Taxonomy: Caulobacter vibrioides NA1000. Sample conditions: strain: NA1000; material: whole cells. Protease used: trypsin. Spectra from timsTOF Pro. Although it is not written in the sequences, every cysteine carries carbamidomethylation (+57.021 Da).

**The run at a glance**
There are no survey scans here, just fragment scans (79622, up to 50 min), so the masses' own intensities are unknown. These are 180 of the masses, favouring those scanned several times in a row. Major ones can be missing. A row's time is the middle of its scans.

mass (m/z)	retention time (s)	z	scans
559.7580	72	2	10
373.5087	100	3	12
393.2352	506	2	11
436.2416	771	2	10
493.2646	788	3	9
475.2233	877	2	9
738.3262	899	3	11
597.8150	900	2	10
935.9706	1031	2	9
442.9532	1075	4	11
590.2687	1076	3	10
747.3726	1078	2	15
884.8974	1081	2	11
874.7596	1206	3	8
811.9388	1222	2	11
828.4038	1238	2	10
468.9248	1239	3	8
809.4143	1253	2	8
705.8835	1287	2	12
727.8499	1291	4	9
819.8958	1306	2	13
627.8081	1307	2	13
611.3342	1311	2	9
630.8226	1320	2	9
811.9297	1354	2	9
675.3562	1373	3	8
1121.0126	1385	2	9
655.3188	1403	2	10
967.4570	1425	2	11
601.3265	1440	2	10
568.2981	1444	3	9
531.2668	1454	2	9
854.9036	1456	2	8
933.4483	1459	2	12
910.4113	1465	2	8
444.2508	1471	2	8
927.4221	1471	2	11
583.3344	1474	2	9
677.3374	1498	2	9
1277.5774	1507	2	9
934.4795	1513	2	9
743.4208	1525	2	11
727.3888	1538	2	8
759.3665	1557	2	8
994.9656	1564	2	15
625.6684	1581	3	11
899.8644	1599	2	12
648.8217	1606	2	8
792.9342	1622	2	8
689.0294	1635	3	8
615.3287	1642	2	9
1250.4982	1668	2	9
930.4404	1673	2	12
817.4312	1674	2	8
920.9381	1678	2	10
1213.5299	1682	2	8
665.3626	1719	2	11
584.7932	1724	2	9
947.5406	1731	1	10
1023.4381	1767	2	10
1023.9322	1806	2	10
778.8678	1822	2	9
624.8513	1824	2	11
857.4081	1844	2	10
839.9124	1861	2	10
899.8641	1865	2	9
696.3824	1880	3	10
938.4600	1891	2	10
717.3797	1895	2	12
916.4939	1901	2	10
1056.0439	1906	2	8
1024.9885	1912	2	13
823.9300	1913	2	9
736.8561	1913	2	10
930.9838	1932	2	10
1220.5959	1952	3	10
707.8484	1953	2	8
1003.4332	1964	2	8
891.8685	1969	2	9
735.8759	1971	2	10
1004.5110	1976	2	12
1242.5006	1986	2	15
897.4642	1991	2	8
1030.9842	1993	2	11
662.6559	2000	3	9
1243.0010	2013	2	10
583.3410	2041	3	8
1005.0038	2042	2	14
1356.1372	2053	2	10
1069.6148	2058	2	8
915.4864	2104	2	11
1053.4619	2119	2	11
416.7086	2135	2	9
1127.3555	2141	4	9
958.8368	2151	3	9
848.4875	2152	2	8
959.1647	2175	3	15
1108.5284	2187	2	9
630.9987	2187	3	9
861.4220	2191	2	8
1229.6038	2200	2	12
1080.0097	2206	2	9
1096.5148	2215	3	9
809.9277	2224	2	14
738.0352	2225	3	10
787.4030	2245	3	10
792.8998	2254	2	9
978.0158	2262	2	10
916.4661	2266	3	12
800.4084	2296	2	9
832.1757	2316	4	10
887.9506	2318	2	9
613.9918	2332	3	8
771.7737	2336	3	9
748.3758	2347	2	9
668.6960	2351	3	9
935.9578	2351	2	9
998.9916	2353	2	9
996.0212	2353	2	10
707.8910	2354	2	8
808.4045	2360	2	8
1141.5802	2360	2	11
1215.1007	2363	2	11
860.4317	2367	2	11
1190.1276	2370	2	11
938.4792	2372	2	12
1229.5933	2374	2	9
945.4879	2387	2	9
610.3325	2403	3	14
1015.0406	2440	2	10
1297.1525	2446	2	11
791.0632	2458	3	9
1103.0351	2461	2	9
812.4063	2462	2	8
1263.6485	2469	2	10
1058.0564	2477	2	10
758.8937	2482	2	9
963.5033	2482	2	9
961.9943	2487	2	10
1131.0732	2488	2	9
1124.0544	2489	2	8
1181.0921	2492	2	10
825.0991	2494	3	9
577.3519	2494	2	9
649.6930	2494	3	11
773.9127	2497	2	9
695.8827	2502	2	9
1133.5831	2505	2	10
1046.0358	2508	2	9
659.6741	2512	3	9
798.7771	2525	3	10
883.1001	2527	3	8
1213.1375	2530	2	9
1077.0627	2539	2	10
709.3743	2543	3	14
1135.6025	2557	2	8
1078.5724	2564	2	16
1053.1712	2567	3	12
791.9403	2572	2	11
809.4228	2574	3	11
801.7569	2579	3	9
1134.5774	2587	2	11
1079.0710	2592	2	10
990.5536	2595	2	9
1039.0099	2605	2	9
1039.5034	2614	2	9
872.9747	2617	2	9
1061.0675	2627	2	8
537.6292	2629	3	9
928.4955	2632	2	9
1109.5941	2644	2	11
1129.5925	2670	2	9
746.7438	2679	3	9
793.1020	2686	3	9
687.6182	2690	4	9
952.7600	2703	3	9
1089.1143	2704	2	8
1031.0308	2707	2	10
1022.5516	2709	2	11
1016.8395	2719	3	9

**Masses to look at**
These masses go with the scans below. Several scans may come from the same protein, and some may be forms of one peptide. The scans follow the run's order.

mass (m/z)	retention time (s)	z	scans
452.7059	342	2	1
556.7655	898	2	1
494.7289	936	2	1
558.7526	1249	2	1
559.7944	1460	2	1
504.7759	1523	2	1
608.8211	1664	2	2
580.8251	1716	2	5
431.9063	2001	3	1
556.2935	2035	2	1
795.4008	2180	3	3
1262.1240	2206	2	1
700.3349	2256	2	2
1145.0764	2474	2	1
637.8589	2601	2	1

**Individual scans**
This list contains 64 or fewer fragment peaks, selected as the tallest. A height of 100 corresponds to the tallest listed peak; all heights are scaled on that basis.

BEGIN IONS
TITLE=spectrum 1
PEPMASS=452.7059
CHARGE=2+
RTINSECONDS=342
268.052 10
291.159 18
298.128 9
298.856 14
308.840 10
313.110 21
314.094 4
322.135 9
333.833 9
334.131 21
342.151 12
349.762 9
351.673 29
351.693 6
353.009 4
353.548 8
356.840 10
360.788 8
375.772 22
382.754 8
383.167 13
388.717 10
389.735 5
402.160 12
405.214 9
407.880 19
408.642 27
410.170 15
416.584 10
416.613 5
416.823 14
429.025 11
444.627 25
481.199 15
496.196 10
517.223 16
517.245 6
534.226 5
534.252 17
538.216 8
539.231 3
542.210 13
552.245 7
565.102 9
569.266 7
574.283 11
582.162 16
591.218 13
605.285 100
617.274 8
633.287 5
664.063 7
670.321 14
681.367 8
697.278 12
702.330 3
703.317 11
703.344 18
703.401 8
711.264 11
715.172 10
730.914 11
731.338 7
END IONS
Suggested sequence: SDPAENSGK
ID confidence: 99%
Competing matches: nothing close
Marked peaks:
| m/z | ion |
|---|---|
| 405.214 | y4 |
| 534.252 | y5 +E |
| 605.285 | y6 +A |
| 702.330 | y7 +P |
| 351.673 | y7^2 |
| 517.223 | y5-NH3 |
| 402.160 | int AENS |

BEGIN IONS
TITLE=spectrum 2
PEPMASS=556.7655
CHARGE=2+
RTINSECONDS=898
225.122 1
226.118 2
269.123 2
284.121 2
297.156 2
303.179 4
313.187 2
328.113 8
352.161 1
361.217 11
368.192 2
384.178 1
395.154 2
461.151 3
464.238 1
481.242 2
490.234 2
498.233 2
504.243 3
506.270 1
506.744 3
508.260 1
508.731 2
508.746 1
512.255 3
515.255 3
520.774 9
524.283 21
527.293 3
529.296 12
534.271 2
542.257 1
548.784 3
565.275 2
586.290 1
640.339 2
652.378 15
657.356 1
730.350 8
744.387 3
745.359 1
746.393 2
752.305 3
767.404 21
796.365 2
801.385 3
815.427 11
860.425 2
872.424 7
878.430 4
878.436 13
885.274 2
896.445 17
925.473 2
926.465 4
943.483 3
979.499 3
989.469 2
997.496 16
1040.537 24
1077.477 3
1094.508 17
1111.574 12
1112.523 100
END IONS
Suggested sequence: DTEDKYSVR
ID confidence: 99%
Competing matches: nothing close
Marked peaks:
| m/z | ion |
|---|---|
| 361.217 | y3 +SVR |
| 524.283 | y4 +Y |
| 652.378 | y5 +K |
| 767.404 | y6 +D |
| 896.445 | y7 +E |
| 997.496 | y8 +T |
| 461.151 | b4 |
| 752.305 | b6 +KY |
| 506.270 | y4-H2O |
| 878.436 | y7-H2O |
| 328.113 | b3-H2O |
| 1112.523 | p |

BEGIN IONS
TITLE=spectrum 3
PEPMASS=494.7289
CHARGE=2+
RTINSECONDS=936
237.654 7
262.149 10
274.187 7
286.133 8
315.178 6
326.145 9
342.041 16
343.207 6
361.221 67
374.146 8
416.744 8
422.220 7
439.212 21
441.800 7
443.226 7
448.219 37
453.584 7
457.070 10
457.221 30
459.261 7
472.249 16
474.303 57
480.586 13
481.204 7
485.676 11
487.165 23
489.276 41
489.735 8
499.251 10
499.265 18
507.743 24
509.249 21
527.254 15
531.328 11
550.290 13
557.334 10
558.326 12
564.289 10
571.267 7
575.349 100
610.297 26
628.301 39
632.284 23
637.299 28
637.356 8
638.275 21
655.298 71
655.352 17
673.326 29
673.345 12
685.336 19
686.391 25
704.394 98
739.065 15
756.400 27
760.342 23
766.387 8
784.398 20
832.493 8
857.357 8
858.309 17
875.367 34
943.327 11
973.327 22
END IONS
Suggested sequence: IDGACEAPR
ID confidence: 90%
Competing matches: nothing close
Marked peaks:
| m/z | ion |
|---|---|
| 343.207 | y3 +APR |
| 472.249 | y4 +E |
| 632.284 | y5 +C |
| 760.342 | y7 +GA |
| 875.367 | y8 +D |
| 857.357 | y8-H2O |

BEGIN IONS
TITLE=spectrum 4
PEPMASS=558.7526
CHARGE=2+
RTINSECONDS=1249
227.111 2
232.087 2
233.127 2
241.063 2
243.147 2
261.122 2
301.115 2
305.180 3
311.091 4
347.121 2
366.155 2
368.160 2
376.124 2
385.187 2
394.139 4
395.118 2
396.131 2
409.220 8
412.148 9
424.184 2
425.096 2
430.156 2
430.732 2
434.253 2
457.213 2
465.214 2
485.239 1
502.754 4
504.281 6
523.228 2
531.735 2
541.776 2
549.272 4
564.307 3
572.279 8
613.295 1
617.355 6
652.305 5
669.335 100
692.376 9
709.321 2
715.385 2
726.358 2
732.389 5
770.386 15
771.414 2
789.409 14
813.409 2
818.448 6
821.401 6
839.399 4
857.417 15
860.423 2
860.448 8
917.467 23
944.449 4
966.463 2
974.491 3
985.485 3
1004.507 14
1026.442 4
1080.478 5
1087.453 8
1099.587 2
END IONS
Suggested sequence: N[Deamidated]GSSTPYYAR
ID confidence: 95%
Competing matches: nothing close
Marked peaks:
| m/z | ion |
|---|---|
| 409.220 | y3 +YAR |
| 572.279 | y4 +Y |
| 669.335 | y5 +P |
| 770.386 | y6 +T |
| 857.417 | y7 +S |
| 944.449 | y8 +S |
| 347.121 | b4 |
| 652.305 | y5-NH3 |
| 839.399 | y7-H2O |
| 430.156 | b5-H2O |
| 233.127 | int PY-CO |
| 261.122 | int PY |
| 424.184 | int PYY |

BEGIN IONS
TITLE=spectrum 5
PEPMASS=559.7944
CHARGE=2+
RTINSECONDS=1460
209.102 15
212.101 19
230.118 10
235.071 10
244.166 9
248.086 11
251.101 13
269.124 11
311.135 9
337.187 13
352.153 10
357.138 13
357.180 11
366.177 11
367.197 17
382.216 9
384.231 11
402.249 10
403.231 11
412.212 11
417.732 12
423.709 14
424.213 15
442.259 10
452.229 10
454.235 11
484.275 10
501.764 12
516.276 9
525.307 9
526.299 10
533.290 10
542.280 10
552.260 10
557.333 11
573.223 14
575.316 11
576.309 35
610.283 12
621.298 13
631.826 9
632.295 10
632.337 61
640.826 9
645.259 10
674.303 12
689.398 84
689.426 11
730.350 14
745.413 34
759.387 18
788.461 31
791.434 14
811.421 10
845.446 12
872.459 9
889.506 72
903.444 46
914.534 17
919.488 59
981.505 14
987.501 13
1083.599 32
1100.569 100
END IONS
Suggested sequence: QASSLGDAITR
ID confidence: 99%
Competing matches: nothing close
Marked peaks:
| m/z | ion |
|---|---|
| 575.316 | y5 |
| 632.337 | y6 +G |
| 745.413 | y7 +L |
| 919.488 | y9 +SS |
| 730.350 | b8 |
| 269.124 | b3-H2O |
| 357.138 | b4-NH3 |

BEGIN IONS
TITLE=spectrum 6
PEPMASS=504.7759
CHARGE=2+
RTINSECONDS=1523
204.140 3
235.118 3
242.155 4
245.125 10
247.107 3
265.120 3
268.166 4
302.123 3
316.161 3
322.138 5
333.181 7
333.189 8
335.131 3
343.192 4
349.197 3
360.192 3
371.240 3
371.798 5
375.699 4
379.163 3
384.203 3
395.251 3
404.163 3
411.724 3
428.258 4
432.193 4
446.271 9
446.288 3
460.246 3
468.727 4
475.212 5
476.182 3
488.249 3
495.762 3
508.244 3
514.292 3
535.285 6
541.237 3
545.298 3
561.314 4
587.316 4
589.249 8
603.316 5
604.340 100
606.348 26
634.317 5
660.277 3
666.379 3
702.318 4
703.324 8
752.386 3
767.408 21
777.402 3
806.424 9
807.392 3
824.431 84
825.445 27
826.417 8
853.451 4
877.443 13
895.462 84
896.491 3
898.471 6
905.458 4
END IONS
Suggested sequence: IAGYTGLASR
ID confidence: 99%
Competing matches: nothing close
Marked peaks:
| m/z | ion |
|---|---|
| 333.189 | y3 +ASR |
| 446.271 | y4 +L |
| 604.340 | y6 +TG |
| 767.408 | y7 +Y |
| 384.203 | y7^2 |
| 824.431 | y8 +G |
| 895.462 | y9 +A |
| 245.125 | y2-NH3 |
| 316.161 | y3-NH3 |
| 428.258 | y4-H2O |
| 587.316 | y6-NH3 |
| 375.699 | y7-NH3^2 |
| 806.424 | y8-H2O |
| 807.392 | y8-NH3 |
| 877.443 | y9-H2O |
| 488.249 | b5-H2O |
| 495.762 | p-H2O^2 |
| 247.107 | int YT-H2O |
| 265.120 | int YT |
| 322.138 | int GYT |
| 379.163 | int GYTG |

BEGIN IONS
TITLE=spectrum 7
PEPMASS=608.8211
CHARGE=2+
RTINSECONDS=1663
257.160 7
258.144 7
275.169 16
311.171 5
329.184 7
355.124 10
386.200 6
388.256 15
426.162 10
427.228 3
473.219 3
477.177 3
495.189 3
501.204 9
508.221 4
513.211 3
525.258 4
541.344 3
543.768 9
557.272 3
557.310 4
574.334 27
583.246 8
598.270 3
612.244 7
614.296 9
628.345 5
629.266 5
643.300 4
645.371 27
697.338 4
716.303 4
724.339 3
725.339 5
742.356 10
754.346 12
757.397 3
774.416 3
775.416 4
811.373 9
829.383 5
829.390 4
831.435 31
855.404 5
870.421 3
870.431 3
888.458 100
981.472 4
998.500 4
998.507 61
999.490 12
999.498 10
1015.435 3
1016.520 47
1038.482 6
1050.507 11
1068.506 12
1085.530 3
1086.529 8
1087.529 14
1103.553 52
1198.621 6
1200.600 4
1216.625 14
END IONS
Suggested sequence: ISQGGEAWLQK
ID confidence: 99%
Competing matches: nothing close
Marked peaks:
| m/z | ion |
|---|---|
| 275.169 | y2 +QK |
| 388.256 | y3 +L |
| 574.334 | y4 +W |
| 645.371 | y5 +A |
| 774.416 | y6 +E |
| 831.435 | y7 +G |
| 888.458 | y8 +G |
| 1016.520 | y9 +Q |
| 1103.553 | y10 +S |
| 329.184 | b3 +ISQ |
| 386.200 | b4 +G |
| 643.300 | b7 +GEA |
| 829.383 | b8 +W |
| 257.160 | y2-H2O |
| 258.144 | y2-NH3 |
| 557.310 | y4-NH3 |
| 628.345 | y5-NH3 |
| 757.397 | y6-NH3 |
| 998.507 | y9-H2O |
| 999.490 | y9-NH3 |
| 1085.530 | y10-H2O |
| 1086.529 | y10-NH3 |
| 543.768 | y10-NH3^2 |
| 311.171 | b3-H2O |
| 811.373 | b8-H2O |
| 1216.625 | p |

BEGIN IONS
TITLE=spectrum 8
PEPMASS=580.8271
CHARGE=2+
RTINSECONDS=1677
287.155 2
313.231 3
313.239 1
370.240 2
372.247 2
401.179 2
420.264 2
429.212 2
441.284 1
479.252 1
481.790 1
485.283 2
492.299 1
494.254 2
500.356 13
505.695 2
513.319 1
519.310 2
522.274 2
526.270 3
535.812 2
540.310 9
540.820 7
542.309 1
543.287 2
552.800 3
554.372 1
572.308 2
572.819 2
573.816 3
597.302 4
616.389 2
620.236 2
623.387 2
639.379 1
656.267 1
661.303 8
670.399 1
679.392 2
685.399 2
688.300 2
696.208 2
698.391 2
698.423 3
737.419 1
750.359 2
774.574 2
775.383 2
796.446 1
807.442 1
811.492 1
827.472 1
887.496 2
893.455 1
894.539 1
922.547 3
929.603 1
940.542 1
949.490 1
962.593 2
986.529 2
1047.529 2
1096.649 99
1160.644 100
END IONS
Suggested sequence: RIEM[Oxidation]DLLVR
ID confidence: 90%
Competing matches: nothing close
Marked peaks:
| m/z | ion |
|---|---|
| 500.356 | y4 |
| 661.303 | b5 |
| 986.529 | b8 +LLV |
| 370.240 | y3-NH3 |
| 698.423 | y6-CH4SO |
| 940.542 | y8-CH4SO |
| 494.254 | y8-NH3^2 |
| 597.302 | b5-CH4SO |
| 572.308 | p-NH3^2 |
| 1160.644 | p |

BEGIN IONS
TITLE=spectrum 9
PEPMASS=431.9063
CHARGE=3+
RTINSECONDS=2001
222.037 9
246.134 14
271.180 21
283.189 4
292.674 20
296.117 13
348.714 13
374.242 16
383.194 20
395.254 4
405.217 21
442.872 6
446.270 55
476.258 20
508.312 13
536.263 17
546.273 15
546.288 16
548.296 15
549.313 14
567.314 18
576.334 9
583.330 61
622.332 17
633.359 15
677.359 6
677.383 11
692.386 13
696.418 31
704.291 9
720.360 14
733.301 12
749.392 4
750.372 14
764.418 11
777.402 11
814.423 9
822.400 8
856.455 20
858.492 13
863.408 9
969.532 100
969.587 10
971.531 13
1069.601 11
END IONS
Suggested sequence: GAPVICIHGLTR
ID confidence: 90%
Competing matches: nothing close
Marked peaks:
| m/z | ion |
|---|---|
| 446.270 | y4 |
| 583.330 | y5 +H |
| 696.418 | y6 +I |
| 348.714 | y6^2 |
| 856.455 | y7 +C |
| 969.532 | y8 +I |
| 476.258 | y8-H2O^2 |

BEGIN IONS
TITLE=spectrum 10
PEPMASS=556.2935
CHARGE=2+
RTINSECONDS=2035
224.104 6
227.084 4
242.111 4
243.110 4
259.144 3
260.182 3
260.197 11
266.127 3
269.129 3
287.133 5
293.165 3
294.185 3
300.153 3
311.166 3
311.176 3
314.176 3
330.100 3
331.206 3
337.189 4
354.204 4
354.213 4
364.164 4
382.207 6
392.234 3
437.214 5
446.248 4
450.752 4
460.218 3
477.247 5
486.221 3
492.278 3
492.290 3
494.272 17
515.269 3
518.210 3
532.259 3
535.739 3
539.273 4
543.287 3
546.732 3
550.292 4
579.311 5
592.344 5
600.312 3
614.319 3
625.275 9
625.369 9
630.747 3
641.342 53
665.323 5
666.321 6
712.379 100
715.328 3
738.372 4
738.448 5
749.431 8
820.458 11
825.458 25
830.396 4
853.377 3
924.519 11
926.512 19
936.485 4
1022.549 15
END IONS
Suggested sequence: ANTIAFYGVR
ID confidence: 90%
Competing matches: nothing close
Marked peaks:
| m/z | ion |
|---|---|
| 331.206 | y3 +GVR |
| 494.272 | y4 +Y |
| 641.342 | y5 +F |
| 712.379 | y6 +A |
| 825.458 | y7 +I |
| 926.512 | y8 +T |
| 287.133 | b3 +ANT |
| 477.247 | y4-NH3 |
| 1022.549 | y9-H2O |
| 269.129 | b3-H2O |
| 382.207 | b4-H2O |
| 600.312 | b6-H2O |
| 259.144 | a3 |
Probably co-isolated: GMGELHLDIK, 2+, precursor 556.79. Ions: y2 260.197, b6 625.275, y5 625.369, y6 738.448, y8 924.519

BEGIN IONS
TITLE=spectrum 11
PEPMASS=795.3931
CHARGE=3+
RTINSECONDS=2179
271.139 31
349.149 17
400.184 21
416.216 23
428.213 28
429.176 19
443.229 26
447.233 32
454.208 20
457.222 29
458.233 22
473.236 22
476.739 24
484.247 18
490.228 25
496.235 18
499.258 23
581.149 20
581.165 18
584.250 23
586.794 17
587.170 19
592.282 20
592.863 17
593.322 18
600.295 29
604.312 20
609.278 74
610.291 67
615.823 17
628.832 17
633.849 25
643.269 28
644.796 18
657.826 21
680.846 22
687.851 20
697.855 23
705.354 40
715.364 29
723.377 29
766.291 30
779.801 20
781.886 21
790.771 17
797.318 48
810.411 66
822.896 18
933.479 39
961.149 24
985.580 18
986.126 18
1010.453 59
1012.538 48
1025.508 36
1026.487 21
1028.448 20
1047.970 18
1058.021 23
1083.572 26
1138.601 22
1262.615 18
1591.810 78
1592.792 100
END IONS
Suggested sequence: NGVEAASQTSTLSLSQSLYTNGR
ID confidence: 90%
Competing matches: nothing close
Marked peaks:
| m/z | ion |
|---|---|
| 447.233 | y4 |
| 610.291 | y5 +Y |
| 723.377 | y6 +L |
| 810.411 | y7 +S |
| 1025.508 | y9 +SQ |
| 1138.601 | y10 +L |
| 271.139 | b3 +NGV |
| 400.184 | b4 +E |
| 592.282 | y5-H2O |
| 705.354 | y6-H2O |
| 604.312 | y11-H2O^2 |
| 1028.448 | b11-H2O |
| 416.216 | int SLSQ |

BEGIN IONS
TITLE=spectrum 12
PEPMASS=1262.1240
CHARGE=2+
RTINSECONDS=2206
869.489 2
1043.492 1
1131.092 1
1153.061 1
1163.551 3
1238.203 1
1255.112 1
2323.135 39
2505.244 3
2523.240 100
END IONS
Suggested sequence: VTPPASM[Oxidation]NDLPALTDDTPVQTAPR
ID confidence: 60%
Competing matches: nothing close
Marked peaks:
| m/z | ion |
|---|---|
| 869.489 | y8 |
| 2323.135 | y22 |
| 1153.061 | y22-H2O^2 |
| 2523.240 | p |

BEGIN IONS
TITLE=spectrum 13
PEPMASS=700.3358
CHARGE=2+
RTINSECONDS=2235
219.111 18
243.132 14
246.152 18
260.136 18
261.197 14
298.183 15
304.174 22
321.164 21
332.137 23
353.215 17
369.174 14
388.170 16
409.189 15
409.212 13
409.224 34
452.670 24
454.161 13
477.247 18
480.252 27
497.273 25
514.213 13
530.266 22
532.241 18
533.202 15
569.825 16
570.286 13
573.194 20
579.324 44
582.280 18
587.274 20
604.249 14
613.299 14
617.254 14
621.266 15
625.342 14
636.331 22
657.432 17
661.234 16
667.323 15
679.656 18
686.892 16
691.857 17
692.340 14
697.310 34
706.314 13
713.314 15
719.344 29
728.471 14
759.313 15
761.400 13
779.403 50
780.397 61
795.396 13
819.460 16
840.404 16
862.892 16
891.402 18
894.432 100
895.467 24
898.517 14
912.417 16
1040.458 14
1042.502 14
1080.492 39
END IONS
Suggested sequence: FATWDEAVAYAR
ID confidence: 99%
Competing matches: nothing close
Marked peaks:
| m/z | ion |
|---|---|
| 246.152 | y2 +AR |
| 409.224 | y3 +Y |
| 480.252 | y4 +A |
| 579.324 | y5 +V |
| 779.403 | y7 +EA |
| 894.432 | y8 +D |
| 1080.492 | y9 +W |
| 219.111 | b2 +FA |
| 621.266 | b5 +TWD |
| 761.400 | y7-H2O |
| 532.241 | y9-NH3^2 |
| 582.280 | y10-H2O^2 |

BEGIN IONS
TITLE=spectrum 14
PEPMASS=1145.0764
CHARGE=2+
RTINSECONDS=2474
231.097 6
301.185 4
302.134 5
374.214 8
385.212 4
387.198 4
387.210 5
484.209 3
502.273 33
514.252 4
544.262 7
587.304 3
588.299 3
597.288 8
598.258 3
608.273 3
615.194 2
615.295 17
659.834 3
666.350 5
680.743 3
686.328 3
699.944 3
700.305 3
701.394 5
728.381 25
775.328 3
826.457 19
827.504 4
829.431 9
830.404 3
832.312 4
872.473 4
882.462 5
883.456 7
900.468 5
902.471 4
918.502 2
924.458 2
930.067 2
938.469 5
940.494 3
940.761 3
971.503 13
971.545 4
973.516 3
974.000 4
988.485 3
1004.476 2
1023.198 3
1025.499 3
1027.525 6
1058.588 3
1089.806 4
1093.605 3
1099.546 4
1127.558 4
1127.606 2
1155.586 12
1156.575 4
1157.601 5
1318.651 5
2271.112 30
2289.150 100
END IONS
Suggested sequence: ETLAEAITAAYQSNPNIQAQR
ID confidence: 98%
Competing matches: nothing close
Marked peaks:
| m/z | ion |
|---|---|
| 374.214 | y3 +AQR |
| 502.273 | y4 +Q |
| 826.457 | y7 +PNI |
| 940.494 | y8 +N |
| 1027.525 | y9 +S |
| 1155.586 | y10 +Q |
| 1318.651 | y11 +Y |
| 659.834 | y11^2 |
| 231.097 | b2 +ET |
| 544.262 | b5 +LAE |
| 615.295 | b6 +A |
| 728.381 | b7 +I |
| 829.431 | b8 +T |
| 900.468 | b9 +A |
| 971.503 | b10 +A |
| 597.288 | b6-H2O |
| 882.462 | b9-H2O |
| 587.304 | a6 |
| 872.473 | a9 |
| 2289.150 | p |

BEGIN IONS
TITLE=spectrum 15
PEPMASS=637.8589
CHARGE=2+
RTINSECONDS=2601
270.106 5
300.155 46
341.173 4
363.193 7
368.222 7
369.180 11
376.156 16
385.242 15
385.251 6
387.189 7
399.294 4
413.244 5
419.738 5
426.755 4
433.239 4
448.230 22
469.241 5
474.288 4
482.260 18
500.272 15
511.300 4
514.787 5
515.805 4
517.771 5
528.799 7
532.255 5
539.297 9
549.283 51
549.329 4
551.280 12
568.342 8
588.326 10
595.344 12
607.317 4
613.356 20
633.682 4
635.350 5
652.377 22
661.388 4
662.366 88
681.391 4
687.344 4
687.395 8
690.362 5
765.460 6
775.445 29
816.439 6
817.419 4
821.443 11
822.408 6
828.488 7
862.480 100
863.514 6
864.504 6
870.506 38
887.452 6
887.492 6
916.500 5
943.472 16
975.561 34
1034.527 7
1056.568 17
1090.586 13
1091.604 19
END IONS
Suggested sequence: LADISILTAAMR
ID confidence: 99%
Competing matches: nothing close
Marked peaks:
| m/z | ion |
|---|---|
| 448.230 | y4 |
| 549.283 | y5 +T |
| 662.366 | y6 +L |
| 775.445 | y7 +I |
| 862.480 | y8 +S |
| 975.561 | y9 +I |
| 1090.586 | y10 +D |
| 300.155 | b3 +LAD |
| 413.244 | b4 +I |
| 500.272 | b5 +S |
| 613.356 | b6 +I |
| 532.255 | y5-NH3 |
| 482.260 | b5-H2O |
| 595.344 | b6-H2O |
| 385.242 | a4 |
| 387.189 | int ADIS |

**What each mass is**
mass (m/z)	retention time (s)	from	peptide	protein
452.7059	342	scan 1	SDPAENSGK	msrP
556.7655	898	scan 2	DTEDKYSVR	rsaFa
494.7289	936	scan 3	IDGACEAPR	msrP
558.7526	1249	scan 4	N[Deamidated]GSSTPYYAR	rsaFa
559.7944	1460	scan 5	QASSLGDAITR	histidine kinase (A0A0H3CBK8)
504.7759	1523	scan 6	IAGYTGLASR	2-hydroxy-6-oxo-6-phenylhexa-2,4-dienoate hydrolase (A0A0H3CDX7)
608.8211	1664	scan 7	ISQGGEAWLQK	rsaFa
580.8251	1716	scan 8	RIEM[Oxidation]DLLVR	rsaFa
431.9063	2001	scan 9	GAPVICIHGLTR	2-hydroxy-6-oxo-6-phenylhexa-2,4-dienoate hydrolase (A0A0H3CDX7)
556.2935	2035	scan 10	ANTIAFYGVR	rsaFa
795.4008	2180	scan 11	NGVEAASQTSTLSLSQSLYTNGR	rsaFa
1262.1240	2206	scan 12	VTPPASM[Oxidation]NDLPALTDDTPVQTAPR (uncertain)	rsaFa, if the peptide is right
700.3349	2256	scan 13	FATWDEAVAYAR	2-hydroxy-6-oxo-6-phenylhexa-2,4-dienoate hydrolase (A0A0H3CDX7)
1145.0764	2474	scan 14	ETLAEAITAAYQSNPNIQAQR	rsaFa
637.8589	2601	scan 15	LADISILTAAMR	histidine kinase (A0A0H3CBK8)

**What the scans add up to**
- Scans 1 and 3: 2 peptides of Protein-methionine-sulfoxide reductase catalytic subunit MsrP (msrP, Q9A4T2). These scans cover residues 79-87 and 97-105 of its 306 residues.
- Scans 2, 4, 7, 8, 10, 11 and 14: 7 peptides of Type I secretion outer membrane protein RsaFa (rsaFa, A0A0H3C731). These scans cover residues 33-53, 92-114, 135-143, 160-170, 174-182, 288-297 and 373-382 of its 527 residues. Scan 12 may belong here too.
- Scans 5 and 15: 2 peptides of histidine kinase (CCNA_03436, A0A0H3CBK8). These scans cover residues 403-413 and 523-534 of its 761 residues.
- Scans 6, 9 and 13: 3 peptides of 2-hydroxy-6-oxo-6-phenylhexa-2,4-dienoate hydrolase (CCNA_03749, A0A0H3CDX7). These scans cover residues 30-41 and 144-165 of its 300 residues.